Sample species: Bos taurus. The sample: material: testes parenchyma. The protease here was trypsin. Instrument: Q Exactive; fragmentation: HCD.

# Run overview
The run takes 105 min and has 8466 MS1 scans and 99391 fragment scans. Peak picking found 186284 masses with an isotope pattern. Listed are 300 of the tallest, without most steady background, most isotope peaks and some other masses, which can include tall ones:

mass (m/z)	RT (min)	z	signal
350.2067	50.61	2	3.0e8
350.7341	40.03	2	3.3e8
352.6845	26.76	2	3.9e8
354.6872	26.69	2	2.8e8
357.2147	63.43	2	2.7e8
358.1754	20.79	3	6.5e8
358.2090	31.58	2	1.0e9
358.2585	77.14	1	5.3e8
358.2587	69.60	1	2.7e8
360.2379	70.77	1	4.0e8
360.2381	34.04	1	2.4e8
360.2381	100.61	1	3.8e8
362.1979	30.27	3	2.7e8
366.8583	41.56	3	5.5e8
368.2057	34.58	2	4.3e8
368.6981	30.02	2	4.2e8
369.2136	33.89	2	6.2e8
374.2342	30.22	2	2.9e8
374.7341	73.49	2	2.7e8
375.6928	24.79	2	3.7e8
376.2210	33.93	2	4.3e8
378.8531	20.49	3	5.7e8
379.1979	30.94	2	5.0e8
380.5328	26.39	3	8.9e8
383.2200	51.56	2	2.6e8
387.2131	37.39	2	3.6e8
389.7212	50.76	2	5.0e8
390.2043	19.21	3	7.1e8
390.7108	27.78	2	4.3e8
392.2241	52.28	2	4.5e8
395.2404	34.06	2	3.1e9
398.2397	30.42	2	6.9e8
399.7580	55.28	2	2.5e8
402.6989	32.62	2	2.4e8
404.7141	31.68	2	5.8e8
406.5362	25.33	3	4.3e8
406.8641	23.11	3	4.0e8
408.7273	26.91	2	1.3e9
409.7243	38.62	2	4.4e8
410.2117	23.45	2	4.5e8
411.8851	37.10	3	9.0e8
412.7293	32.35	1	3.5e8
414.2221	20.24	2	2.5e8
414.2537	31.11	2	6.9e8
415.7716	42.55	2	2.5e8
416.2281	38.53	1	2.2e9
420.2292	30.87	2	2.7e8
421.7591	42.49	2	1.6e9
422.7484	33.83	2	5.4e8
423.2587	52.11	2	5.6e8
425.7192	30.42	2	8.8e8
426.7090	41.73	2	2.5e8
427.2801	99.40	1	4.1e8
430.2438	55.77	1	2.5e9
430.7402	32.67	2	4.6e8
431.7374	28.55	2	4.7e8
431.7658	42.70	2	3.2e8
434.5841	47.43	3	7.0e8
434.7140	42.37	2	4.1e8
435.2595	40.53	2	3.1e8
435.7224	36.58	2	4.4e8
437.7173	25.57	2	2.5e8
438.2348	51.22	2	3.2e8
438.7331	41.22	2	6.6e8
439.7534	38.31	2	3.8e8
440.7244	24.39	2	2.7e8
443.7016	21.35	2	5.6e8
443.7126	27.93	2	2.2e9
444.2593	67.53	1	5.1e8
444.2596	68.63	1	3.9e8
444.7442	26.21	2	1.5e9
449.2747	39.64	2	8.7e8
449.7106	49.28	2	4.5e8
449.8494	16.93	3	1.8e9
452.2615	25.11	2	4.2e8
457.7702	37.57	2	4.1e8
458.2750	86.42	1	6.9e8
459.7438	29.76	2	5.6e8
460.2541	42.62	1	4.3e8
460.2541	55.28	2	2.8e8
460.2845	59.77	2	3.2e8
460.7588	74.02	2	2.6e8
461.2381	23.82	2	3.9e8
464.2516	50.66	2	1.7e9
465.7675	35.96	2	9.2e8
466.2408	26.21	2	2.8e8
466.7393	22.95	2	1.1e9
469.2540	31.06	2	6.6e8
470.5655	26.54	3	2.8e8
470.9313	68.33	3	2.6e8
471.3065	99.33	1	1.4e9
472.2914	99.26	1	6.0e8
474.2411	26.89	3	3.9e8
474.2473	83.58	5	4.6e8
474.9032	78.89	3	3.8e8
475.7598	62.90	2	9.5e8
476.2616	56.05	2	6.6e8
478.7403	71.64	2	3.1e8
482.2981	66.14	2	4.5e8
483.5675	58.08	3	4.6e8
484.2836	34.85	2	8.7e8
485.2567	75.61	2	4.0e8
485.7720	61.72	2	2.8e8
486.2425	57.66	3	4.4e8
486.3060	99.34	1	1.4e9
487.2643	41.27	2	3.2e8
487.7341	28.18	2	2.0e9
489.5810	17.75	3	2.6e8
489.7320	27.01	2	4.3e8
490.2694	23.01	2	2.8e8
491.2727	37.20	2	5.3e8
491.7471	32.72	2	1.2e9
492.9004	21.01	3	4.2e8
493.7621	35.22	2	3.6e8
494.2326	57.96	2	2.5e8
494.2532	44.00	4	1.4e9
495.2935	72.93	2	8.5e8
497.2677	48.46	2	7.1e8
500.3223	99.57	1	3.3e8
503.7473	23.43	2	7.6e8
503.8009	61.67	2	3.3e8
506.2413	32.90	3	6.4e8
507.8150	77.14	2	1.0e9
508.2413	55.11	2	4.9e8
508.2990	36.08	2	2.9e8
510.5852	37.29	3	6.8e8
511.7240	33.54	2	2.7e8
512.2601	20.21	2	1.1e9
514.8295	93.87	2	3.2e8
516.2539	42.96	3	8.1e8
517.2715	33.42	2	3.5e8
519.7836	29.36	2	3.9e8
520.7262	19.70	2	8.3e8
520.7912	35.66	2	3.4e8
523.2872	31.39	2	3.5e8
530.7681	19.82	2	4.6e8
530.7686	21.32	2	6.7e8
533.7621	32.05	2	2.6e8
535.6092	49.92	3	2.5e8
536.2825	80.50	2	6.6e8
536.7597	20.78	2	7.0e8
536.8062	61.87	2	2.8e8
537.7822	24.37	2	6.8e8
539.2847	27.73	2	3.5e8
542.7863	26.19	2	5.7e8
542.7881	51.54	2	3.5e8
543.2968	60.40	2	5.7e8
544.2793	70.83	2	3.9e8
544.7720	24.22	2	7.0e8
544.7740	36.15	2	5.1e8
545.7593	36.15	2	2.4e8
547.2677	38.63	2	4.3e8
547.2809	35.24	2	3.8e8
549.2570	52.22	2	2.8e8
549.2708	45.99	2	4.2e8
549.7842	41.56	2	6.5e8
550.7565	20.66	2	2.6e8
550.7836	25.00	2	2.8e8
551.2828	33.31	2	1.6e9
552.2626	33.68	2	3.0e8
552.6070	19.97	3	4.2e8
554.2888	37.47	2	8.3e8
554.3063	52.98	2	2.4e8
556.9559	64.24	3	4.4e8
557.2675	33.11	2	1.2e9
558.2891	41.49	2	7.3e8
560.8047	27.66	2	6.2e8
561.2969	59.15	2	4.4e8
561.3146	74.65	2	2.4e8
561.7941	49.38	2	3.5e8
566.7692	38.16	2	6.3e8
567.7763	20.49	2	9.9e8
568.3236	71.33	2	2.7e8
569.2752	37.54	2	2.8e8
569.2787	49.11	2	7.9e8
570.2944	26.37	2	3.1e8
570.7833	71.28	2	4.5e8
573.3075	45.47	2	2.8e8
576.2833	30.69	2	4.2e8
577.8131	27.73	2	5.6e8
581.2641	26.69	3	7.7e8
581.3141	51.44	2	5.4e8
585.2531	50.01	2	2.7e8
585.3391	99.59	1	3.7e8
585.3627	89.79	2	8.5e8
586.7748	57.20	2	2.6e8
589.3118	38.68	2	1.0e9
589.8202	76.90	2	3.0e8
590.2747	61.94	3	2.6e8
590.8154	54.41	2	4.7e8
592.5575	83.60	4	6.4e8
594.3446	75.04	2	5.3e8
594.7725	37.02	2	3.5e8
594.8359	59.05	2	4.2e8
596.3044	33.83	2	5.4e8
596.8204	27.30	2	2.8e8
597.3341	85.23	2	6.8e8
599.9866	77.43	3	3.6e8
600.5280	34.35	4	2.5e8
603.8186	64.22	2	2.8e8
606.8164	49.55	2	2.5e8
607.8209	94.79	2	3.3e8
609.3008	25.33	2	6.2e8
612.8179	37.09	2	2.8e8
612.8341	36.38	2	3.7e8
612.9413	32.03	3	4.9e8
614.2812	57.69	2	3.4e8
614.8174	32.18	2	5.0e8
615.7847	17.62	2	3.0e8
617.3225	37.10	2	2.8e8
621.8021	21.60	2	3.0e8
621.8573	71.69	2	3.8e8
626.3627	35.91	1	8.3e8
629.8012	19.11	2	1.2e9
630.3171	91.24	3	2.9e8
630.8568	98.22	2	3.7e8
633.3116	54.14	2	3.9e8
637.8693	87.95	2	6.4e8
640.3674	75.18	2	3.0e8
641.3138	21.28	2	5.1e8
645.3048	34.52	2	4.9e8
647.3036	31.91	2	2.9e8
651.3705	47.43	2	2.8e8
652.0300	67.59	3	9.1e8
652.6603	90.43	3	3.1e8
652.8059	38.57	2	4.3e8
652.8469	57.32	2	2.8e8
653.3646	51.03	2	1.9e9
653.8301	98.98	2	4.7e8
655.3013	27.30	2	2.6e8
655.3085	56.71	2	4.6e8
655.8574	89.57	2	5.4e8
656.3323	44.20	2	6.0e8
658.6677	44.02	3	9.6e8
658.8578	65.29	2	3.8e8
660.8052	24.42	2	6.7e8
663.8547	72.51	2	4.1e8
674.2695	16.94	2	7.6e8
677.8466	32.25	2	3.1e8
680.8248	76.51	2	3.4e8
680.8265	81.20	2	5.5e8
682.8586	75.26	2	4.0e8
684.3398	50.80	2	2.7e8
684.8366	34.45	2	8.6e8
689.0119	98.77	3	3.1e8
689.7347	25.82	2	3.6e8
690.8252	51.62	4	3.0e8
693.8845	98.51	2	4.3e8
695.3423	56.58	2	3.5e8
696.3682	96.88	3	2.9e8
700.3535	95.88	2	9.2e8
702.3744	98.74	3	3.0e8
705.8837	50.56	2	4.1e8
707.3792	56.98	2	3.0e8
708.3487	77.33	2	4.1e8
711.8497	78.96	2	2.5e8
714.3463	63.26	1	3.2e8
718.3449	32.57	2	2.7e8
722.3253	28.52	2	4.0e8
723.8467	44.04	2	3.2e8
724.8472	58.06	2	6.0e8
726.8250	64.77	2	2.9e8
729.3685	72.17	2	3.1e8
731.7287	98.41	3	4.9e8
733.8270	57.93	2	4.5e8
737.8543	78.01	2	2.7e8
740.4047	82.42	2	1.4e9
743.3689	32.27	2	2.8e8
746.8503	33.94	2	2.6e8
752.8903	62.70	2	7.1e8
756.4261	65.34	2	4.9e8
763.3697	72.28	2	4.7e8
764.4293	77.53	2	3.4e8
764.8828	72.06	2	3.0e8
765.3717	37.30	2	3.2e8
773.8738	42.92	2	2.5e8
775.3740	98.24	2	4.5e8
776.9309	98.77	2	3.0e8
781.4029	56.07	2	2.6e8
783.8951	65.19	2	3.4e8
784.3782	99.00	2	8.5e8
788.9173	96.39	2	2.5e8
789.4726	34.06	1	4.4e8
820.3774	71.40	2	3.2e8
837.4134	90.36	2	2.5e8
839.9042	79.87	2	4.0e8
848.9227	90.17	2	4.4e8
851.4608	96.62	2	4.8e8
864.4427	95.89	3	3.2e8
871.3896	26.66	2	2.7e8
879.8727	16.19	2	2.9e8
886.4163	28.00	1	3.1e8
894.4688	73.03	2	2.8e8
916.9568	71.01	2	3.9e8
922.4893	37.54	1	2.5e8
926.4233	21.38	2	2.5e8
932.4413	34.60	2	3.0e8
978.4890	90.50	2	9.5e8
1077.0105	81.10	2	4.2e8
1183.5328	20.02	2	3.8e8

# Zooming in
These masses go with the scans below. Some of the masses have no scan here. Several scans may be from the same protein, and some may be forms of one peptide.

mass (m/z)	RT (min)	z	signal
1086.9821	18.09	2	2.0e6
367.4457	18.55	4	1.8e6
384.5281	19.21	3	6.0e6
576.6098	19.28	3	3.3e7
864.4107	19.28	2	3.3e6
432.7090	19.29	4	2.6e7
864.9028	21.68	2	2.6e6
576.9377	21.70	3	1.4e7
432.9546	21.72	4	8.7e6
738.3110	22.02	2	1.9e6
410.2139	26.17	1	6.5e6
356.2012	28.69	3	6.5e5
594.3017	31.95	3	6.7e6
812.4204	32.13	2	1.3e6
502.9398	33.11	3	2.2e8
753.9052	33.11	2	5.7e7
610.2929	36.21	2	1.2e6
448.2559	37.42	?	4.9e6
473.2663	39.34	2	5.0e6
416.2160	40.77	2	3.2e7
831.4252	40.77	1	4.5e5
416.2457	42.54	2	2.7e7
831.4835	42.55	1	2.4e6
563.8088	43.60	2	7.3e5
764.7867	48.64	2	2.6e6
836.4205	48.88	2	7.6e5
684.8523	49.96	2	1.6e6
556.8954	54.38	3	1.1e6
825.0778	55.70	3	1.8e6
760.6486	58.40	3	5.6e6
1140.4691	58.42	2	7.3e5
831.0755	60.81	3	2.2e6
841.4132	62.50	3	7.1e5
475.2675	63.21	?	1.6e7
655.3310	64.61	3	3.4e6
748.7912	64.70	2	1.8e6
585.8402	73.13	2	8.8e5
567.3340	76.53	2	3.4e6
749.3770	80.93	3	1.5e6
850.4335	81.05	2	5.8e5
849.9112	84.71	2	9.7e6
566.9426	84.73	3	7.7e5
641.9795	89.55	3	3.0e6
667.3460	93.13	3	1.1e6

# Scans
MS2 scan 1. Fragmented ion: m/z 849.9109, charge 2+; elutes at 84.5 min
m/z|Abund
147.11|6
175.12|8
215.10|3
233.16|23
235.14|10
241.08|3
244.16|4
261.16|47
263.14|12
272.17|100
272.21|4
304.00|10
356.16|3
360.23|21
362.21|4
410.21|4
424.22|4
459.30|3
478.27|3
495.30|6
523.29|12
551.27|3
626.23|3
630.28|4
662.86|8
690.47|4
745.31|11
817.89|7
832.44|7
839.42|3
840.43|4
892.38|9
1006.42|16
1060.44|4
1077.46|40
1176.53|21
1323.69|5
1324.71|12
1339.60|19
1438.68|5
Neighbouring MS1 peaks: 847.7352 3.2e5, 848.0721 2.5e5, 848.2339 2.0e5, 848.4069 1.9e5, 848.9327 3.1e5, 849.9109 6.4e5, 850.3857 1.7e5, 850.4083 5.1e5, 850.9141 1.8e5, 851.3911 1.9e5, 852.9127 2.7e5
What it could be:
* FLVYVANFDENDPR	firm
Source protein: Rab GDP dissociation inhibitor beta (GDI2, P50397)
Ion assignments:
y_1: 175.12
a_2: 233.16
internal VY-CO: 235.14
b_2: 261.16
internal VY: 263.14
y_2: 272.17
b_3: 360.23
internal VYV: 362.21
a_4: 495.30
b_4: 523.29
y_5: 630.28
y_6: 745.31
y_7: 892.38
y_8: 1006.42
y_9: 1077.46
y_10: 1176.53
y_11: 1339.60

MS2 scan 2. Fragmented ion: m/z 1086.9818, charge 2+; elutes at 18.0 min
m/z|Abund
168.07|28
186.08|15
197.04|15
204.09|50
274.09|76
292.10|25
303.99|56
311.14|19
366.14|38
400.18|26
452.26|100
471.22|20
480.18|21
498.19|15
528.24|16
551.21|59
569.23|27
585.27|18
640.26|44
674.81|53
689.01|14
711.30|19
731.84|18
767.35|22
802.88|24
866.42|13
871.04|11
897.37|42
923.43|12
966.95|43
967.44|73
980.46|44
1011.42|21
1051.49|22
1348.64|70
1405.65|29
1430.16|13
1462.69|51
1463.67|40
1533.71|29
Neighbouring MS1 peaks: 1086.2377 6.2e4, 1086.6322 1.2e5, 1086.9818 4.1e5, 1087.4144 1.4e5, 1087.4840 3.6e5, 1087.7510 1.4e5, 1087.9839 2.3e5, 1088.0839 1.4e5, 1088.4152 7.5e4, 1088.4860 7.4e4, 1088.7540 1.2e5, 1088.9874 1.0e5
What it could be:
* FM(+15.99)DLDELQNQGRSDGFER	tentative
Source protein: Ubiquitin specific peptidase 54 (USP54, A0A3Q1LZ05), if the peptide is right
Ion assignments:
y_7: 866.42
y_8: 923.43
y_9: 1051.49
b_12: 1463.67

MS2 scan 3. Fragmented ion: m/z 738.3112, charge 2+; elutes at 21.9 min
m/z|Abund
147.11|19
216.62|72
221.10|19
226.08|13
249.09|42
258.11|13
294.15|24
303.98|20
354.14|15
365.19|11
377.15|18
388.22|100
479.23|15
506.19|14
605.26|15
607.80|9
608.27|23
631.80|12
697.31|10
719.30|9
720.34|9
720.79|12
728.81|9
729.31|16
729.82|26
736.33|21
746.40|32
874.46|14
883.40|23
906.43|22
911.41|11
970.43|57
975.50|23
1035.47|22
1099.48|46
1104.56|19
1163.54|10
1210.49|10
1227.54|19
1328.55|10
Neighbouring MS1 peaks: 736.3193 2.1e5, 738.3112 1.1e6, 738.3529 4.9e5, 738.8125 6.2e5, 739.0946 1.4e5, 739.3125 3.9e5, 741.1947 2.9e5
What it could be:
* M(+15.99)TQESFQENAM(+15.99)K	firm
Source protein: Sad1 and UNC84 domain containing 2 (SUN2, F6PTU3)
Ion assignments:
y_1: 147.11
a_2: 221.10
b_2: 249.09
internal QE: 258.11
y_2: 294.15
y_3: 365.19
b_3: 377.15
y_4: 479.23
b_4: 506.19
y_10-H2O^2: 605.26
y_5: 608.27
y_6-NH3: 719.30
prec-H2O^2: 729.31
prec-H2O^2 iso1: 729.82
y_6: 736.33
y_7: 883.40
y_8-CH4SO: 906.43
y_8: 970.43
y_9-CH4SO: 1035.47
y_9: 1099.48
y_10-CH4SO: 1163.54
y_10-NH3: 1210.49
y_10: 1227.54

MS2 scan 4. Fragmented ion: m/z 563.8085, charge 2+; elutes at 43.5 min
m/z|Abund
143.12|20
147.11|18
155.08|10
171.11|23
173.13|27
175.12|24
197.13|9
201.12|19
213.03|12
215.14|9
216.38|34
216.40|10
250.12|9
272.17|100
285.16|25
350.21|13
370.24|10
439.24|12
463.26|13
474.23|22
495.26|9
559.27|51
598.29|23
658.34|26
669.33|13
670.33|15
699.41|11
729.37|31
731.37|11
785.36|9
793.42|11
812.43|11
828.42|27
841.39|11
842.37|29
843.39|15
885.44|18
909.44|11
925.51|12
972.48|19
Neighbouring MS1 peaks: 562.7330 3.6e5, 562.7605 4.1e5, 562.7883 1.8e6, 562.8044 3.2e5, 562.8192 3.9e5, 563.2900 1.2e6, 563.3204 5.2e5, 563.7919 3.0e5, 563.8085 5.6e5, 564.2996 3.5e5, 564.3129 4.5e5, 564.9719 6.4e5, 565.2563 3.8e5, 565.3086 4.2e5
What it could be:
* LGNLAVPADEK	firm
Source protein: Alsin (ALS2, F1MDF3)
Ion assignments:
a_2: 143.12
y_1: 147.11
b_2: 171.11
b_3: 285.16
y_5: 559.27
y_6: 658.34
y_7: 729.37

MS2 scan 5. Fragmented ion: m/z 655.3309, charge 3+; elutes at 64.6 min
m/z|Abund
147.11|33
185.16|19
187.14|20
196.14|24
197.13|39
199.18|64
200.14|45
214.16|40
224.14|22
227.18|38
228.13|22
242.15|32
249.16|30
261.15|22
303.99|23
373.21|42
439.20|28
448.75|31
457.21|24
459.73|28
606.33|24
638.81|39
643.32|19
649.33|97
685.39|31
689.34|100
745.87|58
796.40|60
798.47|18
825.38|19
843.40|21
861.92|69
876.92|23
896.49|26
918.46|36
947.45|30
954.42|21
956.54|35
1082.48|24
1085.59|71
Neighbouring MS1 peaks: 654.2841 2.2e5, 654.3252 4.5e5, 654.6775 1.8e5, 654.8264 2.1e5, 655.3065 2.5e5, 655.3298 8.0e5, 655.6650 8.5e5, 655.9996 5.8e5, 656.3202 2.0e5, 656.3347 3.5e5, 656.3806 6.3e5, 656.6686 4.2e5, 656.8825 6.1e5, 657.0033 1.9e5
What it could be:
* QLMTLTSELSQARDENK	firm
Source protein: Ezrin (EZR, P31976)
Ion assignments:
y_1: 147.11
a_2: 214.16
b_2-H2O: 224.14
b_2: 242.15
y_2: 261.15
b_4-NH3: 457.21
y_11^2: 638.81
y_5-H2O: 643.32
prec-H2O^3: 649.33
y_12^2: 689.34
y_13^2: 745.87
y_14^2: 796.40
y_7-NH3: 843.40
y_15^2: 861.92
y_16^2: 918.46
y_8: 947.45

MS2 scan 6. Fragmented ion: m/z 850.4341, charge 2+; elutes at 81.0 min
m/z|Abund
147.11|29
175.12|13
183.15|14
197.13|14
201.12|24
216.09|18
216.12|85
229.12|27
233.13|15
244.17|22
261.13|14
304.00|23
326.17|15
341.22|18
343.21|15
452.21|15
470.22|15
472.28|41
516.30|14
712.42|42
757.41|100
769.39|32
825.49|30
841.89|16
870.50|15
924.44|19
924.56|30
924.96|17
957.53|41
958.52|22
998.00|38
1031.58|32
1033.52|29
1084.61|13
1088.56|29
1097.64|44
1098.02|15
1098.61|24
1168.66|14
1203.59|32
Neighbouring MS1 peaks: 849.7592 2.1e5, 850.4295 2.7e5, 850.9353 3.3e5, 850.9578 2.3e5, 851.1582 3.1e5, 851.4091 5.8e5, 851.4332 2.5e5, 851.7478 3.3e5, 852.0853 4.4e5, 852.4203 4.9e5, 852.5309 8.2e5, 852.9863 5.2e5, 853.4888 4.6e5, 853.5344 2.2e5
What it could be:
* AASGPLDMSLPSTPDIK	good
Source protein: Cyclic AMP-dependent transcription factor ATF-7 (ATF7, F1N1U0)
Ion assignments:
y_1: 147.11
internal PLD: 326.17
y_4: 472.28
y_7: 757.41
y_8: 870.50
y_9: 957.53
y_10: 1088.56
y_11: 1203.59

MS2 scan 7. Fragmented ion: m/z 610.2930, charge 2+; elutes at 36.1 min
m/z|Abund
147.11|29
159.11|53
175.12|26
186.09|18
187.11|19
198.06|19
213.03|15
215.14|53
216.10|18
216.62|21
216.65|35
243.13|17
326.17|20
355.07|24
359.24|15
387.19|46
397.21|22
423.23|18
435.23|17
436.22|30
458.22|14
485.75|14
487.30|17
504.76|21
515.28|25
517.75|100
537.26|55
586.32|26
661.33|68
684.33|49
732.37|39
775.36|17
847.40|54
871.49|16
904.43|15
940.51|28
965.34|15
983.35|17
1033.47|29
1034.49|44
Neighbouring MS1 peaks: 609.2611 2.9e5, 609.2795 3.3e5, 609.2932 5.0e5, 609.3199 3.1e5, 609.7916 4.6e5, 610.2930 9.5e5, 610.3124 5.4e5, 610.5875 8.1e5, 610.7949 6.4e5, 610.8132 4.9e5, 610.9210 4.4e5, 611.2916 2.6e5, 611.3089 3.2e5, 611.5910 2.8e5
What it could be:
* GSNLDAPEPYR via the M+1 peak	good
Ion assignments:
y_1: 175.12
y_3: 435.23
y_5: 661.33
y_6: 732.37
y_7: 847.40

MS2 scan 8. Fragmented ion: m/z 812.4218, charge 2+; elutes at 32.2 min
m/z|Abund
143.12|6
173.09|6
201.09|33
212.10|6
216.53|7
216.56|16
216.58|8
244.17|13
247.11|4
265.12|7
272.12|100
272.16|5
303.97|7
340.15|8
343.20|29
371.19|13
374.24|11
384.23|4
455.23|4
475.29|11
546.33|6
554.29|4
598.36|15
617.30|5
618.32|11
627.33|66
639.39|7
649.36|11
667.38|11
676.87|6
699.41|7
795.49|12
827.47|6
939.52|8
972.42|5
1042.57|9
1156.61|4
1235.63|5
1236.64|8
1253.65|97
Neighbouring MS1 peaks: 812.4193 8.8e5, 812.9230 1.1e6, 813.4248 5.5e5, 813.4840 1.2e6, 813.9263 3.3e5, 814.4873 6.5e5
What it could be:
* AEAVPNSQQTPVGTPK	firm
Source protein: Paralemmin-1 (PALM, F1N3Q4)
Ion assignments:
a_2: 173.09
b_2: 201.09
internal PN: 212.10
y_2: 244.17
b_3: 272.12
a_4: 343.20
b_4: 371.19
y_4-H2O: 384.23
internal QQTP: 455.23
y_6: 598.36
y_12-H2O^2: 618.32
y_12^2: 627.33
y_13^2: 676.87
y_7: 699.41
y_8: 827.47
y_10: 1042.57
y_11: 1156.61
y_12-H2O: 1235.63
y_12-NH3: 1236.64
y_12: 1253.65

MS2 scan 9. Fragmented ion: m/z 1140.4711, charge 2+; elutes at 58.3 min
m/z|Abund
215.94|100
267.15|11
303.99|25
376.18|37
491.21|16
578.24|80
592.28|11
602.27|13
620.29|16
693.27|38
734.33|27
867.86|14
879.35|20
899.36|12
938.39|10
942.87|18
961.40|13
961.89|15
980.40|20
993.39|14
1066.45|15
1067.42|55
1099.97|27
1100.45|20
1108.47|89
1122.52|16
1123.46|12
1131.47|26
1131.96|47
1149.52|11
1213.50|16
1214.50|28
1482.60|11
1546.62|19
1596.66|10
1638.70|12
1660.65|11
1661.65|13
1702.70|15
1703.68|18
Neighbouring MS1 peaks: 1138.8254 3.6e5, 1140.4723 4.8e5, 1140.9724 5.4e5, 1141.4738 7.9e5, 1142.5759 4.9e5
What it could be:
* FFTSHNGM(+15.99)QFSTWDSDNDK	firm
Source protein: Fibrinogen gamma-B chain (FGG, P12799)
Ion assignments:
a_2: 267.15
y_3: 376.18
y_4: 491.21
y_5: 578.24
a_5: 592.28
b_5-H2O: 602.27
b_5: 620.29
y_6: 693.27
b_6: 734.33
y_7: 879.35
y_15^2: 899.36
b_8: 938.39
y_16^2: 942.87
y_17-CH4SO^2: 961.40
y_8: 980.40
y_17^2: 993.39
b_9: 1066.45
y_9: 1067.42
prec-CH4SO^2: 1108.47
prec-H2O^2: 1131.47
prec-NH3^2: 1131.96
b_10-CH4SO: 1149.52
b_10: 1213.50
y_10: 1214.50
y_13: 1546.62
y_14-CH4SO: 1596.66
b_14-CH4SO: 1638.70
y_14: 1660.65
y_14 iso1: 1661.65
b_14: 1702.70

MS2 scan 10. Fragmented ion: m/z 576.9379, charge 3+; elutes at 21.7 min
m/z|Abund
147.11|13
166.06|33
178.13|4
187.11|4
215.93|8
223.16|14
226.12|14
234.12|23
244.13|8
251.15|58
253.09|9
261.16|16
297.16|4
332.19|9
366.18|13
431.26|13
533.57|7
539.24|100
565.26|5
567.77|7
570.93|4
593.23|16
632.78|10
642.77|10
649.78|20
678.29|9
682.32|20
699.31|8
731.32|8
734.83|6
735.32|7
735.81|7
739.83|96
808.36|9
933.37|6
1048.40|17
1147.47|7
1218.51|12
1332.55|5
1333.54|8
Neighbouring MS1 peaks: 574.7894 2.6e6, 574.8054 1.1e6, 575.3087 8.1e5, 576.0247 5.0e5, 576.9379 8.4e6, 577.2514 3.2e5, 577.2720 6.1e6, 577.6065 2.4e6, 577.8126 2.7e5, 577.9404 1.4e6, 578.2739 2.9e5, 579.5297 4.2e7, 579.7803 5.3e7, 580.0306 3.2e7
What it could be:
* IHDVTGRDC(+57.02)Q(+0.98)DVANK	good
Source protein: Fibrinogen gamma-B chain (FGG, P12799)
Ion assignments:
y_1: 147.11
a_2: 223.16
y_2-NH3: 244.13
b_2: 251.15
internal HD: 253.09
y_2: 261.16
y_3: 332.19
b_3: 366.18
y_4: 431.26
y_14^3: 539.24
prec-H2O^3: 570.93
y_11^2: 632.78
b_11^2: 649.78
y_12^2: 682.32
b_12^2: 699.31
y_13-NH3^2: 731.32
b_13^2: 734.83
y_13^2: 739.83
y_14^2: 808.36

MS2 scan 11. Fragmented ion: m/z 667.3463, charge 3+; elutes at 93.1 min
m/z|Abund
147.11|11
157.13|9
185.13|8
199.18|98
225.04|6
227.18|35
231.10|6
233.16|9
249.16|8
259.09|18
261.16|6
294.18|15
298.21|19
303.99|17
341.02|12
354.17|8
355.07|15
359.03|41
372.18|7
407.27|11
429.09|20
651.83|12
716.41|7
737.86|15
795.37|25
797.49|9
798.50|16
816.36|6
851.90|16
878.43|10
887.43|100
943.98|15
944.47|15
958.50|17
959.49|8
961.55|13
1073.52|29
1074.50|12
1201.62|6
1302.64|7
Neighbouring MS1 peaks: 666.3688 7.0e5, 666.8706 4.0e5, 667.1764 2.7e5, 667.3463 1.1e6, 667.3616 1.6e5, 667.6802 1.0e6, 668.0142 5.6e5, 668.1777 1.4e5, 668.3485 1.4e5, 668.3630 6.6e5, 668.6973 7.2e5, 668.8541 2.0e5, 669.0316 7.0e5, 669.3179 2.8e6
What it could be:
* IIALDGDTKN(+0.98)STFSELFK	firm
Source protein: Transketolase (TKT, Q6B855)
Ion assignments:
y_1: 147.11
internal IA-CO: 157.13
internal IA: 185.13
a_2: 199.18
b_2: 227.18
internal LF-CO: 233.16
internal LF: 261.16
y_2: 294.18
b_3: 298.21
y_3: 407.27
y_11^2: 651.83
y_13^2: 737.86
y_14^2: 795.37
y_15^2: 851.90
y_16-H2O^2: 878.43
y_16^2: 887.43
y_17^2: 943.98
y_8: 958.50
y_9: 1073.52
y_10: 1201.62
y_11: 1302.64

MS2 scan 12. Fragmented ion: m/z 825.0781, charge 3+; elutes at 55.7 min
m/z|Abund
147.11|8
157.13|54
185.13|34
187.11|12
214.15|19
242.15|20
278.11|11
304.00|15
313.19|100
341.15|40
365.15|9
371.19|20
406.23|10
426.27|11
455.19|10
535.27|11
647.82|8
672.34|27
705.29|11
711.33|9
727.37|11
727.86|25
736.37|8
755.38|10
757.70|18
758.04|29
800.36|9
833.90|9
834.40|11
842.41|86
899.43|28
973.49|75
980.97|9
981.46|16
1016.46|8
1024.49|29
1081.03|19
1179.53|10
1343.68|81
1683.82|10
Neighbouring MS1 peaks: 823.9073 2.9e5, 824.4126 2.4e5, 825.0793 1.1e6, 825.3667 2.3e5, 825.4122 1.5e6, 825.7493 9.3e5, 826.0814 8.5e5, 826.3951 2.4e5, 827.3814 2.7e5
What it could be:
* AIQISYNPDQPSK(+58.01)PNNIESATK	fair
Source protein: Fibrinogen gamma-B chain (FGG, P12799), if the peptide is right
Ion assignments:
y_1: 147.11
a_2: 157.13
b_2: 185.13
internal IQ-CO: 214.15
internal IQ: 242.15
internal YN: 278.11
b_3: 313.19
internal PDQ: 341.15
internal SYN: 365.15
internal PSK(+58.01): 371.19
y_4: 406.23
b_4: 426.27
internal NPDQ: 455.19
y_5: 535.27
y_12^2: 672.34
internal PDQPSK(+58.01): 711.33
y_13-H2O^2: 727.37
y_13-NH3^2: 727.86
y_13^2: 736.37
y_15-NH3^2: 833.90
y_15-NH3^2 iso1: 834.40
y_15^2: 842.41
y_16^2: 899.43
y_9: 973.49
y_17^2: 980.97
y_17^2 iso1: 981.46
y_18^2: 1024.49
y_19^2: 1081.03
y_12: 1343.68
y_15: 1683.82

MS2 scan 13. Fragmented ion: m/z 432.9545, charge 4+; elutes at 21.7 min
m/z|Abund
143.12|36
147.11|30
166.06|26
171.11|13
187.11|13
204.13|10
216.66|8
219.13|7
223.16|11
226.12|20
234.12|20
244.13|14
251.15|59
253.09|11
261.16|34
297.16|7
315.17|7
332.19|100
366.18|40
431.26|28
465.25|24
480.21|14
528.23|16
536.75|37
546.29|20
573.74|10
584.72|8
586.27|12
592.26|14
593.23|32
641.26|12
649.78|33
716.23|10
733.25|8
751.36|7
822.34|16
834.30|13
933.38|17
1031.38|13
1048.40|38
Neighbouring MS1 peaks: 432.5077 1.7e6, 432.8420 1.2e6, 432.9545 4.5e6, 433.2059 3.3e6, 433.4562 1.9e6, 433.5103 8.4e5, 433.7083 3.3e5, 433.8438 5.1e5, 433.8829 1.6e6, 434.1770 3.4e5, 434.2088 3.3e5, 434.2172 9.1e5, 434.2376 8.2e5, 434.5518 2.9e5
The same neutral mass as scan 10, at another charge and at about the same time. Shared peaks include that scan's b_2, b_3, b_11^2, y_1, y_2, y_3 and y_4.
What it could be:
* IHDVTGRDC(+57.02)Q(+0.98)DVANK	tentative
* IHDVTGR(+0.98)DC(+57.02)QDVANK	speculative
The site of the modification is ambiguous.
Source protein: Fibrinogen gamma-B chain (FGG, P12799), if the peptide is right
Ion assignments (top candidate):
internal VA-CO: 143.12
y_1: 147.11
internal VA: 171.11
a_2: 223.16
y_2-NH3: 244.13
b_2: 251.15
internal HD: 253.09
y_2: 261.16
y_3-NH3: 315.17
y_3: 332.19
b_3: 366.18
y_4: 431.26
b_4: 465.25
b_14^3: 528.23
y_5: 546.29
y_10-NH3^2: 573.74
b_10^2: 592.26
b_11-NH3^2: 641.26
b_11^2: 649.78

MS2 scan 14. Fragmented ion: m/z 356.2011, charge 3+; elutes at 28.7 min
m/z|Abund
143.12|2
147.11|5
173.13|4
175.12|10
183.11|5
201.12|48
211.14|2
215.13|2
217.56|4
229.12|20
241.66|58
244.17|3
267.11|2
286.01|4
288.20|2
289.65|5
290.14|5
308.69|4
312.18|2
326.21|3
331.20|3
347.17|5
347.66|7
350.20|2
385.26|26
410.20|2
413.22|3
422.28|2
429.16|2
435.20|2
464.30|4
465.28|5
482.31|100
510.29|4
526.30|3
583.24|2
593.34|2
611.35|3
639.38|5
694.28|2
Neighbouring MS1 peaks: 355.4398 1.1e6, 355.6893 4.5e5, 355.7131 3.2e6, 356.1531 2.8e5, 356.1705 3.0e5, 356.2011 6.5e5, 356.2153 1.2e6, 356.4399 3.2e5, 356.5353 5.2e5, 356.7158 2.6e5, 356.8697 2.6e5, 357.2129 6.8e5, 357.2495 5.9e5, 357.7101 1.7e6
What it could be:
* QEAVLLHEK	good
Source protein: Intraflagellar transport 74 (IFT74, A0AAA9TKX2)
Ion assignments:
y_1: 147.11
prec-H2O^3: 350.20
b_4-H2O: 410.20
y_3: 413.22
y_4: 526.30
y_5: 639.38

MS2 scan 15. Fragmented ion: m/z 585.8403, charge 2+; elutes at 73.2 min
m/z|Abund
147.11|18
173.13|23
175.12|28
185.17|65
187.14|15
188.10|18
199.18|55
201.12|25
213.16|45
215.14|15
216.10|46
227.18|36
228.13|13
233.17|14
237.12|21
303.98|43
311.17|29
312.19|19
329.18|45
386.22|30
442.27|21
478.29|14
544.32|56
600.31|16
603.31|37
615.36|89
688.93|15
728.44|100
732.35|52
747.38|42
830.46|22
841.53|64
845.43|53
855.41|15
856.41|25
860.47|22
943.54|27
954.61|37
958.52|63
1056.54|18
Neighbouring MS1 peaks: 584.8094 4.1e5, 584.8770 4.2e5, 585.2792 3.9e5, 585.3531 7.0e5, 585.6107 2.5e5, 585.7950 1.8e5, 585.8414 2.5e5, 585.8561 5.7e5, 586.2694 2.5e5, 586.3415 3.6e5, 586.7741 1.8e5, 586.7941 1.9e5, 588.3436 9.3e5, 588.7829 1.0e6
What it could be:
* LVILEGELER	firm
Source protein: Tropomyosin beta chain (TPM2, Q5KR48)
Ion assignments:
y_1: 175.12
a_2: 185.17
b_2: 213.16
y_5: 603.31
y_6: 732.35
y_7: 845.43
y_8: 958.52
Looks chimeric with: NTLLIAGLQAR, charge 2, m/z 585.35; its peaks: b_2 216.10, b_3 329.18, b_4 442.27, y_5 544.32, y_6 615.36, y_7 728.44, y_8 841.53, y_9 954.61

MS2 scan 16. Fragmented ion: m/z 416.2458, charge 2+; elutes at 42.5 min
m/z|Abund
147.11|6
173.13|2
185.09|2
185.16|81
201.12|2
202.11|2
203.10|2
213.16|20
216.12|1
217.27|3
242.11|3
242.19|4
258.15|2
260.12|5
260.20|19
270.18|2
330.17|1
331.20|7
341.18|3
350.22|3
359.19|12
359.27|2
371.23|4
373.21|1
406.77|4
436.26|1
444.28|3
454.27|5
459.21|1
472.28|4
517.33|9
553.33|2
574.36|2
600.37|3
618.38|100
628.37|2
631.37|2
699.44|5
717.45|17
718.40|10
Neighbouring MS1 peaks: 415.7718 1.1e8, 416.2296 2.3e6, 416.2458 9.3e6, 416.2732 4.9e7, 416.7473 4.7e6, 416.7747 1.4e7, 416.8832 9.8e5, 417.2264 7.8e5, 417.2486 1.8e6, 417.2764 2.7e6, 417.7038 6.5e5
What it could be:
* ISEIELK	good
Source protein: Serine/arginine-rich splicing factor 9 (SRSF9, A4FUC6)
Ion assignments:
y_1: 147.11
a_2: 173.13
b_2: 201.12
y_2-H2O: 242.19
y_2: 260.20
b_3: 330.17
y_3-H2O: 371.23
y_5: 631.37
y_6: 718.40

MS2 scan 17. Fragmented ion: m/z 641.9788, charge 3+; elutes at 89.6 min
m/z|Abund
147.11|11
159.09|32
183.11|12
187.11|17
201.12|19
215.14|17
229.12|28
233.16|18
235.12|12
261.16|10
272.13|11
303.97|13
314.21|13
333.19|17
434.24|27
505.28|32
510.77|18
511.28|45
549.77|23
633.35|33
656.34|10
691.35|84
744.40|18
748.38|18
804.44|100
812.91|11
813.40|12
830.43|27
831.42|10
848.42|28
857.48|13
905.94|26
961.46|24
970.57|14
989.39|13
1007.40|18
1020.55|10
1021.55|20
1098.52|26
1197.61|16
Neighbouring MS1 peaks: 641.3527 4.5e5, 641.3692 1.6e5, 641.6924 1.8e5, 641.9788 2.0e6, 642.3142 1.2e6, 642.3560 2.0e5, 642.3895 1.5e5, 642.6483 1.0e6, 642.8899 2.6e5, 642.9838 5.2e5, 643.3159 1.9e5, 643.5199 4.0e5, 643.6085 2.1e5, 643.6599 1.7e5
What it could be:
* TSTPNGYDNGIIWATWK	good
Source protein: Fibrinogen gamma-B chain (FGG, P12799)
Ion assignments:
y_1: 147.11
Imm-W: 159.09
b_3-H2O: 272.13
y_2: 333.19
y_3: 434.24
y_4: 505.28
y_5: 691.35
y_6: 804.44
b_10-H2O: 989.39
b_10: 1007.40
Looks chimeric with: TLVLLDNLNLR, charge 2, m/z 642.39; its peaks: b_2 215.14, b_3 314.21, y_6 744.40, y_7 857.48, y_8 970.57

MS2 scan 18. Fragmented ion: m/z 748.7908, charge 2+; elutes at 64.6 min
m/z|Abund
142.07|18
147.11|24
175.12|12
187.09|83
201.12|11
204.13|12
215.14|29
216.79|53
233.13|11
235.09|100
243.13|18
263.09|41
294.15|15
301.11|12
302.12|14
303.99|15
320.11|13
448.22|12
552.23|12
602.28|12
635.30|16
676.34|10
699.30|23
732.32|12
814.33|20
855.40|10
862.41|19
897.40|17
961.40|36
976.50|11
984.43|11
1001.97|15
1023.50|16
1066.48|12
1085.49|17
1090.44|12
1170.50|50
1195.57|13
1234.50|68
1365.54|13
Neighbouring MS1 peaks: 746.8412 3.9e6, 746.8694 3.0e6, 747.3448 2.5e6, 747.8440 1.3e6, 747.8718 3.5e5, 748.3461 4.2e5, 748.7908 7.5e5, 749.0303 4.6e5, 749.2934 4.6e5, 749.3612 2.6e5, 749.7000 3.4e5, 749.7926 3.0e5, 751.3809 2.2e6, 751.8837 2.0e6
What it could be:
* MMGSEFDFEEM(+15.99)K	firm
Source protein: Rab GDP dissociation inhibitor beta (GDI2, P50397)
Ion assignments:
y_1: 147.11
a_2: 235.09
b_2: 263.09
y_2: 294.15
b_3: 320.11
y_4: 552.23
y_5: 699.30
y_6: 814.33
y_7-CH4SO: 897.40
y_7: 961.40
y_8: 1090.44
y_10-CH4SO: 1170.50
y_10: 1234.50
y_11: 1365.54

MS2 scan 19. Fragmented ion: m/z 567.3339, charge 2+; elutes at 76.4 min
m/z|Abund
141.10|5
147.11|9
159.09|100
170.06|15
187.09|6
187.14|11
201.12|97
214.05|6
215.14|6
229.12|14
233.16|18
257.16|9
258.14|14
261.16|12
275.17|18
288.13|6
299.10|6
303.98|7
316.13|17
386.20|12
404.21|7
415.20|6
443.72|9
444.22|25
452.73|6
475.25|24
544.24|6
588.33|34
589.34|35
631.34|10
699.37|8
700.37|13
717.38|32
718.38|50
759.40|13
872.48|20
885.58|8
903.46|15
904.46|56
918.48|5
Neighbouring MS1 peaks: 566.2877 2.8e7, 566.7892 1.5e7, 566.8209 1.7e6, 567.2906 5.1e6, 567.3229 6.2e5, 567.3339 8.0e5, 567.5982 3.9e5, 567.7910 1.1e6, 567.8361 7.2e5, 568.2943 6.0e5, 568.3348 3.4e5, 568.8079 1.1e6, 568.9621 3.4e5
What it could be:
* LFLQRDVNK via the M+1 peak	tentative
Source protein: ZNF644 protein (ZNF644, A3KMW9), if the peptide is right
Ion assignments:
y_1: 147.11
y_4-H2O^2: 229.12
a_2: 233.16
b_2: 261.16
y_4: 475.25
y_5: 631.34
y_6: 759.40
b_7: 872.48

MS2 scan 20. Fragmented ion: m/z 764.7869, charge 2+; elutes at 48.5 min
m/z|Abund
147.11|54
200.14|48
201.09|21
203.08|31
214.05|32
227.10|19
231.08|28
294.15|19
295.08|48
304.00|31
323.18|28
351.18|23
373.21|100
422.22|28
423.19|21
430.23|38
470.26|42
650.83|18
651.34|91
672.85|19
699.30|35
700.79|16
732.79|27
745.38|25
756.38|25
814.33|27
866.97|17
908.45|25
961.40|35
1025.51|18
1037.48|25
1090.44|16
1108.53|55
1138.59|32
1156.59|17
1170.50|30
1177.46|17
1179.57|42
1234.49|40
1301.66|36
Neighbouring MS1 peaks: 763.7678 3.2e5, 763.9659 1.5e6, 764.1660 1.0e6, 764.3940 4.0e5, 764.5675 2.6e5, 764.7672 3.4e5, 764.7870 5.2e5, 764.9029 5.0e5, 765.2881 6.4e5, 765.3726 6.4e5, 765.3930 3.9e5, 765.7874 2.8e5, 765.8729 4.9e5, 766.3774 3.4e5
Against scan 18, this peptide measures about 31.99 Da heavier. The peaks in common include scan 18's y_1, y_2, y_5, y_6, y_7, y_8 and y_10. Moved by the same mass: scan 18's b_2 to 295.08.
What it could be:
* MM(+31.99)GSEFDFEEM(+15.99)K	tentative
* M(+31.99)MGSEFDFEEM(+15.99)K	speculative
The site of the modification is ambiguous.
Source protein: Rab GDP dissociation inhibitor beta (GDI2, P50397)
Ion assignments (top candidate):
y_1: 147.11
y_2: 294.15
b_2: 295.08
y_3: 423.19
y_5: 699.30
prec-CH4SO^2: 732.79
y_6: 814.33
y_7: 961.40
y_8: 1090.44
y_10-CH4SO: 1170.50
y_10: 1234.49

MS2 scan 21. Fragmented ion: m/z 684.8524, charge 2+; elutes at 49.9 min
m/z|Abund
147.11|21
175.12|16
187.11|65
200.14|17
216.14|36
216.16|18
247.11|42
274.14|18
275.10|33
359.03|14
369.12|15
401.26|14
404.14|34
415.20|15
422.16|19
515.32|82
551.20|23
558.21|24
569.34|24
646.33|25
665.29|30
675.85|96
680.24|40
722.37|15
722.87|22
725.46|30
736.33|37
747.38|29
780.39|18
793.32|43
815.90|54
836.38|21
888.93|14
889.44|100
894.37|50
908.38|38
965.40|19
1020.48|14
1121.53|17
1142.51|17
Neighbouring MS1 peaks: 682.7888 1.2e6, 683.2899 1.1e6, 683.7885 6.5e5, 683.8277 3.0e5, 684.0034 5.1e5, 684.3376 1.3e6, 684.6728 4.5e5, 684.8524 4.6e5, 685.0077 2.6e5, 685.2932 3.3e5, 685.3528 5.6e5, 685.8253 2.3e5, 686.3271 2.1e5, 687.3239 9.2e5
What it could be:
* QPC(+57.02)GSNPLPGLTK	good
Source protein: Latent-transforming growth factor beta-binding protein 3 (LTBP3, A0AAA9SMP2)
Ion assignments:
y_1: 147.11
b_3-NH3: 369.12
y_5: 515.32
prec-H2O^2: 675.85
y_7: 725.46
b_8-H2O: 836.38
b_11: 1121.53

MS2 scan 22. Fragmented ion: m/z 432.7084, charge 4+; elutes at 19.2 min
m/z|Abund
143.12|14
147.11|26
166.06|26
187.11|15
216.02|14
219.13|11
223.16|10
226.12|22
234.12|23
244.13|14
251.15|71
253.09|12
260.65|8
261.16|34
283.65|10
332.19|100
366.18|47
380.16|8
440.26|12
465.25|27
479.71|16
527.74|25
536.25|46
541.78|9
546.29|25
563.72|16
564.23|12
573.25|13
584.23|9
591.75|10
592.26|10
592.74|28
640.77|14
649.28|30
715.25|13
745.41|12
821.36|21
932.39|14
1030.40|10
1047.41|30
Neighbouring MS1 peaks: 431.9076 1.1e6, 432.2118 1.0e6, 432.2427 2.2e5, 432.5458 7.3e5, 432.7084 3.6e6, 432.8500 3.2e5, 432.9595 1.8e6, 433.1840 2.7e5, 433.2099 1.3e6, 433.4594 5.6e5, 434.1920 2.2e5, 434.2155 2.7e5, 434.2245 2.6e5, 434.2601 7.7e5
Compared with scan 10, the neutral mass is about 0.99 Da lighter. Recurring here: that scan's b_2, b_3, y_1, y_2 and y_3. Shifted by that mass, divided by the ion's charge: scan 10's b_11^2 to 649.28.
What it could be:
* IHDVTGRDC(+57.02)QDVANK	firm
Source protein: Fibrinogen gamma-B chain (FGG, P12799)
Ion assignments:
y_1: 147.11
a_2: 223.16
y_2-NH3: 244.13
b_2: 251.15
internal HD: 253.09
y_2: 261.16
b_5^2: 283.65
y_3: 332.19
b_3: 366.18
b_4: 465.25
b_9^2: 527.74
y_5: 546.29
y_10-NH3^2: 573.25
b_11-NH3^2: 640.77
b_11^2: 649.28

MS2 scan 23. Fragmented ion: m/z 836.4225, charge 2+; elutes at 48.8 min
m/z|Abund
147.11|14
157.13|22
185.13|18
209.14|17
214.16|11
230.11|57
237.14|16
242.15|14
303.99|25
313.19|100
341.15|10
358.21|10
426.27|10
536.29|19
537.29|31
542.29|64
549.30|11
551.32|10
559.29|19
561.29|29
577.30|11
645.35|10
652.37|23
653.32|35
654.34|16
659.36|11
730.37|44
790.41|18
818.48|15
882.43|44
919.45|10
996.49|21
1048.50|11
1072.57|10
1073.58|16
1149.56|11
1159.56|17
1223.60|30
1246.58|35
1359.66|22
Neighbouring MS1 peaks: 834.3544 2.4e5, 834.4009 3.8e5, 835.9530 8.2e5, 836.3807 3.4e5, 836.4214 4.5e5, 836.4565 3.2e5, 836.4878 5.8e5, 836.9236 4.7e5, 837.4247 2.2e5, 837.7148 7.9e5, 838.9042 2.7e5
What it could be:
* AIQISYNPDQPSKPN	firm
Source protein: Fibrinogen gamma-B chain (FGG, P12799)
Ion assignments:
a_2: 157.13
b_2: 185.13
internal IQ-CO: 214.16
y_2: 230.11
internal IQ: 242.15
b_3: 313.19
internal PDQ: 341.15
y_3: 358.21
b_4: 426.27
y_5: 542.29
y_6-NH3: 653.32
b_7: 790.41
y_8: 882.43
y_9: 996.49
y_10: 1159.56
y_11: 1246.58
y_12: 1359.66

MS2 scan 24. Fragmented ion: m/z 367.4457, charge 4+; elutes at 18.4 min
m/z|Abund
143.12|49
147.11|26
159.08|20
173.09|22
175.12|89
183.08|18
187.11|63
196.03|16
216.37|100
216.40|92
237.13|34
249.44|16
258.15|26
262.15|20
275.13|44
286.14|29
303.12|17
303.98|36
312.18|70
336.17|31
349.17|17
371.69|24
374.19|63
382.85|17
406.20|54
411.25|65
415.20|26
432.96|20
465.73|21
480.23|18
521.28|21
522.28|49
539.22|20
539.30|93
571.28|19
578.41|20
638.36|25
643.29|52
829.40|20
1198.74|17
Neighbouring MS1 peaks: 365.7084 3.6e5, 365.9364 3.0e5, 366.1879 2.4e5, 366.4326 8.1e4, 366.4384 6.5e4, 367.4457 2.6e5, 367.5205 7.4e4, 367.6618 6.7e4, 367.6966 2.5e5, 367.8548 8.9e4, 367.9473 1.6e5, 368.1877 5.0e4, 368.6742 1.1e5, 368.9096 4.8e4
What it could be:
* VHHPAEASVQVHR	firm
Source protein: Latent-transforming growth factor beta-binding protein 3 (LTBP3, A0AAA9SMP2)
Ion assignments:
internal AS: 159.08
y_1: 175.12
internal SV: 187.11
b_2: 237.13
internal HH: 275.13
y_2: 312.18
b_6^2: 336.17
b_7^2: 371.69
b_3: 374.19
b_8-H2O^2: 406.20
y_3: 411.25
b_8^2: 415.20
y_4-NH3: 522.28
y_4: 539.30
y_5: 638.36
b_8: 829.40

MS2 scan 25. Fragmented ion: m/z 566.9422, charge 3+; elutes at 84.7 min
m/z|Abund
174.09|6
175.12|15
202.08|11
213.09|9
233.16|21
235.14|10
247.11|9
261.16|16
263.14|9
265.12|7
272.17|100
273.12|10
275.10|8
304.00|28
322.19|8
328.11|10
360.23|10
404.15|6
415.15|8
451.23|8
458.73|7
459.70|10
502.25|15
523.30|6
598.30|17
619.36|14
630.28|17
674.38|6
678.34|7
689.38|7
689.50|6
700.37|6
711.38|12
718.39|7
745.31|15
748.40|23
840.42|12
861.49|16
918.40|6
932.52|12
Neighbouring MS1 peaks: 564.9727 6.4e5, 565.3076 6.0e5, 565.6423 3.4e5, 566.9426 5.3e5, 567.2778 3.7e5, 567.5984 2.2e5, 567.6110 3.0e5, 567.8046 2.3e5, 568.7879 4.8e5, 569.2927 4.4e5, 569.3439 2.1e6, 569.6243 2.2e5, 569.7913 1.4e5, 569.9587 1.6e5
Same neutral mass as scan 1, at another charge and at about the same time. The peaks in common include scan 1's b_2, b_3, b_4, y_1, y_2, y_5 and y_6.
What it could be:
* FLVYVANFDENDPR	firm
Source protein: Rab GDP dissociation inhibitor beta (GDI2, P50397)
Ion assignments:
y_1: 175.12
a_2: 233.16
b_2: 261.16
y_2: 272.17
b_3: 360.23
b_4: 523.30
y_5: 630.28
y_6: 745.31
Looks chimeric with: NSALEMILSR, charge 2, m/z 567.30; its peaks: b_2 202.08, b_3 273.12, y_5 619.36, y_6 748.40, y_7 861.49, y_8 932.52

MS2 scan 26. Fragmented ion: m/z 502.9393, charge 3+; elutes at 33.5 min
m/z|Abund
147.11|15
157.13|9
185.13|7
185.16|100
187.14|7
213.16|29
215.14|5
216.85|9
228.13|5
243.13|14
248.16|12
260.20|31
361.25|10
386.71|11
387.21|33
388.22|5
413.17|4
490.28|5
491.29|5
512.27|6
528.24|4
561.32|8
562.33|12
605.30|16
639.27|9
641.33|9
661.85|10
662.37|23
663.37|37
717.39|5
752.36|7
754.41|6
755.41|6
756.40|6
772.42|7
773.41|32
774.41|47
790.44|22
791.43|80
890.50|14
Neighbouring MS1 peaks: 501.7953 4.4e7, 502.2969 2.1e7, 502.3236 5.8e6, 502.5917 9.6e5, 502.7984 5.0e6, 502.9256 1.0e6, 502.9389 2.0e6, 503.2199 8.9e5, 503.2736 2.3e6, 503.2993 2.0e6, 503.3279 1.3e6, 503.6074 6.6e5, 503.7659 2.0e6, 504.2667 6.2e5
What it could be:
* LAIGEGQQHQLGGAK	good
Source protein: Fibrinogen gamma-B chain (FGG, P12799)
Ion assignments:
y_1: 147.11
a_2: 157.13
b_2: 185.13
y_10^2: 512.27
y_12^2: 605.30
y_13^2: 661.85
Looks chimeric with: LVQTAELTK, charge 2, m/z 501.79; its peaks: b_2 213.16, y_2 248.16, y_3 361.25, y_4 490.28, y_5 561.32, y_6 662.37

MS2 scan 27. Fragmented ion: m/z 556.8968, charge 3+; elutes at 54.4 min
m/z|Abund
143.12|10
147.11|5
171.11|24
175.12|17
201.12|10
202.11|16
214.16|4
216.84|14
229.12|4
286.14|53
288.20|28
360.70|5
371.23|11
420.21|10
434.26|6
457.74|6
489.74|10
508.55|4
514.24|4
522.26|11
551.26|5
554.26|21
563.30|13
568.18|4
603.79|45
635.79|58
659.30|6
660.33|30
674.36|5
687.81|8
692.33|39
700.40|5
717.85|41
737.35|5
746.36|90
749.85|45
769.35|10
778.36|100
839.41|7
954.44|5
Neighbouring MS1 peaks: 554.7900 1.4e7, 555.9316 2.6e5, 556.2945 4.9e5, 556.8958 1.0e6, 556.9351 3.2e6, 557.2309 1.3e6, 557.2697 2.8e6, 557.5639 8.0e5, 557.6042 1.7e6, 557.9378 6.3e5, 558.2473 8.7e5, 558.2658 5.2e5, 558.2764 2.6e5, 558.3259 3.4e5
What it could be:
* M(+15.99)M(+15.99)GSEFDFEEMKR	firm
Source protein: Rab GDP dissociation inhibitor beta (GDI2, P50397)
Ion assignments:
y_1: 175.12
y_6^2: 420.21
y_3: 434.26
y_8^2: 551.26
y_4: 563.30
b_5: 568.18
y_10^2: 659.30
y_11^2: 687.81
y_5: 692.33
y_6: 839.41
y_7: 954.44

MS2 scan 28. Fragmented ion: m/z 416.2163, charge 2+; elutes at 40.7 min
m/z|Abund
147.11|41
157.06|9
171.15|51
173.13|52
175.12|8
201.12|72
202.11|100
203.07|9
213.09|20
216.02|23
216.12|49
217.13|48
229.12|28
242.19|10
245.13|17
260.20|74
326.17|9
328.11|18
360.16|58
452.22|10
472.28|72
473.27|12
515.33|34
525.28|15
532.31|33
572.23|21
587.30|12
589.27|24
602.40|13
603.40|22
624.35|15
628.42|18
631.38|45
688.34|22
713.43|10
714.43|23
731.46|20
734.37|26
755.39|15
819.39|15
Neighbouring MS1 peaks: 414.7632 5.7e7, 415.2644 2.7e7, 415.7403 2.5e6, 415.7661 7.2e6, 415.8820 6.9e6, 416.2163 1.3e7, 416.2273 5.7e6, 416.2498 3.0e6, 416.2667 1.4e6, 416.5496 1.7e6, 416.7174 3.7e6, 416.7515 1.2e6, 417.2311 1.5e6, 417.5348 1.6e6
What it could be:
* PFDPDLK	firm
Source protein: Alpha-2-antiplasmin (SERPINF2, P28800)
Ion assignments:
y_1: 147.11
a_2: 217.13
y_2-H2O: 242.19
b_2: 245.13
y_2: 260.20
internal PDL: 326.17
internal DPD: 328.11
b_3: 360.16
y_4: 472.28
b_5: 572.23
y_5: 587.30
y_6: 734.37

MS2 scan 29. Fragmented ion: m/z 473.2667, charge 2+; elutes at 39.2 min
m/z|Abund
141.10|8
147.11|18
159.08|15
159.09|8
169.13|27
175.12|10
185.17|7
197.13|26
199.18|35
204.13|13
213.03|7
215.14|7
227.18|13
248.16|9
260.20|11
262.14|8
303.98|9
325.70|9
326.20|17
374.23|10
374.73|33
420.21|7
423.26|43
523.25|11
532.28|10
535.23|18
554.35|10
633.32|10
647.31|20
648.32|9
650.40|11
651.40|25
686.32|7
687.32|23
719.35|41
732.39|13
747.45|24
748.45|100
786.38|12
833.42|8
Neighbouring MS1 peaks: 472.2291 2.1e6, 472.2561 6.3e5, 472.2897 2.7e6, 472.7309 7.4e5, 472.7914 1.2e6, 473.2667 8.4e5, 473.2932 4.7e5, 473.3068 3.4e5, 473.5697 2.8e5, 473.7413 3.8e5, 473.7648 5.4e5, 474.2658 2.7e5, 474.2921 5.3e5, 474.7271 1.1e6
What it could be:
* IIALDGDTK	firm
Source protein: Transketolase (TKT, Q6B855)
Ion assignments:
y_1: 147.11
a_2: 199.18
b_2: 227.18
y_2: 248.16
y_4: 420.21
y_5: 535.23
y_6: 648.32
y_7: 719.35

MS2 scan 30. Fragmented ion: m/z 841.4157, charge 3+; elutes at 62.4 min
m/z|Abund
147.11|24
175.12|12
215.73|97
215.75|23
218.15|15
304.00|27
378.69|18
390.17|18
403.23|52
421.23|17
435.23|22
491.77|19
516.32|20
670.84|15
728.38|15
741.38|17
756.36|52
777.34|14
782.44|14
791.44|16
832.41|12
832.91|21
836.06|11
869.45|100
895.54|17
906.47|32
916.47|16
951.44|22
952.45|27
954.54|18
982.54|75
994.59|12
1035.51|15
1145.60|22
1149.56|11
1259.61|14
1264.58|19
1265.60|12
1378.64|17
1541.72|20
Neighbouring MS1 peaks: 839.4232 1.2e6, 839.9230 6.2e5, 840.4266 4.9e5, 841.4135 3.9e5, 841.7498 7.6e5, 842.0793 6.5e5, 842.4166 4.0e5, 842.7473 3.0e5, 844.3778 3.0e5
What it could be:
* TSRPENAIIYNNNEDFQIGQAK	firm
Source protein: a variant or close relative of Transketolase (TKT, Q6B855)
Ion assignments:
y_1: 147.11
y_2: 218.15
b_7^2: 378.69
y_4: 403.23
b_8^2: 435.23
b_9^2: 491.77
y_5: 516.32
a_7: 728.38
b_7: 756.36
y_7: 791.44
b_8: 869.45
y_8: 906.47
a_9: 954.54
b_9: 982.54
y_9: 1035.51
b_10: 1145.60
y_10: 1149.56

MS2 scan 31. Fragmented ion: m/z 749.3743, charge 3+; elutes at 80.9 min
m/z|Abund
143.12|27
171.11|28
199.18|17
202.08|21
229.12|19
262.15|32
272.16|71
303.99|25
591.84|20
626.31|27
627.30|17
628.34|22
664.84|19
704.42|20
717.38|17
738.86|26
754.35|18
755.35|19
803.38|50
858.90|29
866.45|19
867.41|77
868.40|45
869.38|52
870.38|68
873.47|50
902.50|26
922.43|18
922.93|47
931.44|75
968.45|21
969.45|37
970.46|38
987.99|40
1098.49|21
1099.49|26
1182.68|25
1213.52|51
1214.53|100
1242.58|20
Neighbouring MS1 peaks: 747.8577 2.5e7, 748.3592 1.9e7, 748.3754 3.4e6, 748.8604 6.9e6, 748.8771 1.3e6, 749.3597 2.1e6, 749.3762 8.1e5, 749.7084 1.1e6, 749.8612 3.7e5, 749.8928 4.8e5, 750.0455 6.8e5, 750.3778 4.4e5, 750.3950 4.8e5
What it could be:
* TGLLQQEEMEAQLRDLESR	good
Source protein: Sad1 and UNC84 domain containing 2 (SUN2, F6PTU3)
Ion assignments:
y_2: 262.15
b_3: 272.16
y_12^2: 738.86
y_13^2: 803.38
y_14-NH3^2: 858.90
y_14^2: 867.41
y_15-H2O^2: 922.43
y_15-NH3^2: 922.93
y_15^2: 931.44
y_16^2: 987.99

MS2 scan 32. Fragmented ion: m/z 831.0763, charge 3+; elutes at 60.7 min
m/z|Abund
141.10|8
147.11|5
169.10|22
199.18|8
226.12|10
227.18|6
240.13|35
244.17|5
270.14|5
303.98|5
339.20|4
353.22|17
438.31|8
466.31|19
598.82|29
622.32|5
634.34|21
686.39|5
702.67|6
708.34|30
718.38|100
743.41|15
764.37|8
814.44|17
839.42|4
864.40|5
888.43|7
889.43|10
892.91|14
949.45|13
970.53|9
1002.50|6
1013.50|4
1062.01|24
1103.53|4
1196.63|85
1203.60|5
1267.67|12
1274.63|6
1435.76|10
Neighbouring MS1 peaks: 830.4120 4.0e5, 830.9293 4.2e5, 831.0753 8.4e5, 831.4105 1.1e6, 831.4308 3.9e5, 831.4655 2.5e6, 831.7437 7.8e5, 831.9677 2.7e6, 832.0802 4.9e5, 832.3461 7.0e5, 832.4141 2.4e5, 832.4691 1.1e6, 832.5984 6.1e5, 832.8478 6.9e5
What it could be:
* LSPAPQLGPSSDTHTYYSESVVR	good
Source protein: Sad1 and UNC84 domain containing 2 (SUN2, F6PTU3)
Ion assignments:
y_21^3: 764.37
y_7: 839.42
y_15^2: 864.40
y_16^2: 892.91
y_17^2: 949.45
y_8: 1002.50
y_19^2: 1062.01
y_9: 1103.53
Looks chimeric with: LLPAAPEGVAGPQSNLK, charge 2, m/z 831.47; its peaks: y_1 147.11, b_2 227.18, b_5 466.31, y_6 686.39, y_7 743.41, y_8 814.44, y_10 970.53, y_12 1196.63, y_13 1267.67, y_15 1435.76

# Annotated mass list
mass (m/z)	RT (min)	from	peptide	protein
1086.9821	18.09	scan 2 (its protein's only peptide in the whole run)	FM(+15.99)DLDELQNQGRSDGFER (uncertain)	USP54, if the peptide is right (rests on one peptide)
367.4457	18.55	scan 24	VHHPAEASVQVHR	LTBP3
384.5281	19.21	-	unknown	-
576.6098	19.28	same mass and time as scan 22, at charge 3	IHDVTGRDC(+57.02)QDVANK	FGG
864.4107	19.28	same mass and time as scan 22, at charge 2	IHDVTGRDC(+57.02)QDVANK	FGG
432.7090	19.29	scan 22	IHDVTGRDC(+57.02)QDVANK	FGG
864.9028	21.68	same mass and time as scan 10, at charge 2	IHDVTGRDC(+57.02)Q(+0.98)DVANK	FGG
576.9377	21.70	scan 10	IHDVTGRDC(+57.02)Q(+0.98)DVANK	FGG
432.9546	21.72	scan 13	IHDVTGRDC(+57.02)Q(+0.98)DVANK (uncertain)	FGG, if the peptide is right
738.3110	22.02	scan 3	M(+15.99)TQESFQENAM(+15.99)K	SUN2
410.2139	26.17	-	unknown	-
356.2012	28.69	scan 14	QEAVLLHEK	IFT74
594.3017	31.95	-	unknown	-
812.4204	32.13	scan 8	AEAVPNSQQTPVGTPK	PALM
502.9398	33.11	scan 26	LAIGEGQQHQLGGAK	FGG
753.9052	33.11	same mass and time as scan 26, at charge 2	LAIGEGQQHQLGGAK	FGG
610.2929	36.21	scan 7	GSNLDAPEPYR via the M+1 peak	-
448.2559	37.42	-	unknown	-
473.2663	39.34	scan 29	IIALDGDTK	TKT
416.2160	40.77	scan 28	PFDPDLK	SERPINF2
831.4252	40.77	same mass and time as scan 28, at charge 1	PFDPDLK	SERPINF2
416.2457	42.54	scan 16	ISEIELK	SRSF9
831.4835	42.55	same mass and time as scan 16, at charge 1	ISEIELK	SRSF9
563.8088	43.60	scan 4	LGNLAVPADEK	ALS2
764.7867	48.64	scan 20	MM(+31.99)GSEFDFEEM(+15.99)K (site uncertain)	GDI2
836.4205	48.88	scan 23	AIQISYNPDQPSKPN	FGG
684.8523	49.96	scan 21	QPC(+57.02)GSNPLPGLTK	LTBP3
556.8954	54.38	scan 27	M(+15.99)M(+15.99)GSEFDFEEMKR	GDI2
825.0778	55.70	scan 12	AIQISYNPDQPSK(+58.01)PNNIESATK (uncertain)	FGG, if the peptide is right
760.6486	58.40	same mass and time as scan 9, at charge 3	FFTSHNGM(+15.99)QFSTWDSDNDK	FGG
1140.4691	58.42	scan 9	FFTSHNGM(+15.99)QFSTWDSDNDK	FGG
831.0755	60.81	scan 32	LSPAPQLGPSSDTHTYYSESVVR	SUN2
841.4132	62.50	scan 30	TSRPENAIIYNNNEDFQIGQAK	a variant or close relative of TKT
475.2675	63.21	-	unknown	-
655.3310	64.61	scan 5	QLMTLTSELSQARDENK	EZR
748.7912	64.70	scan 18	MMGSEFDFEEM(+15.99)K	GDI2
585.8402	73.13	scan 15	LVILEGELER	TPM2
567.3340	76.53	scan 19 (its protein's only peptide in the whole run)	LFLQRDVNK via the M+1 peak (uncertain)	ZNF644, if the peptide is right (rests on one peptide)
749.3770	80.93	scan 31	TGLLQQEEMEAQLRDLESR	SUN2
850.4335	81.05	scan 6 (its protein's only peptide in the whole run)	AASGPLDMSLPSTPDIK	ATF7 (rests on one peptide)
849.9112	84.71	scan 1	FLVYVANFDENDPR	GDI2
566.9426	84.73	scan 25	FLVYVANFDENDPR	GDI2
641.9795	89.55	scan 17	TSTPNGYDNGIIWATWK	FGG
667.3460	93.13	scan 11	IIALDGDTKN(+0.98)STFSELFK	TKT

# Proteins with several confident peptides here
- Scans 1, 18, 20, 25 and 27: 3 peptides of Rab GDP dissociation inhibitor beta (GDI2, P50397). These scans cover residues 143-156 and 424-436 of its 445 residues.
- Scans 3, 31 and 32: 3 peptides of Sad1 and UNC84 domain containing 2 (SUN2, F6PTU3). These scans cover residues 153-175, 506-517 and 581-599 of its 825 residues.
- Scans 9, 10, 17, 22, 23 and 26: 5 peptides of Fibrinogen gamma-B chain (FGG, P12799). These scans cover residues 87-101, 169-183, 328-346, 382-398 and 417-431 of its 444 residues. Scans 12 and 13 may belong here too.
- Scans 11, 29 and 30: 3 peptides of Transketolase (TKT, Q6B855) or of its close relatives.
- Scans 21 and 24: 2 peptides of Latent-transforming growth factor beta-binding protein 3 (LTBP3, A0AAA9SMP2). These scans cover residues 229-241 and 284-296 of its 1341 residues.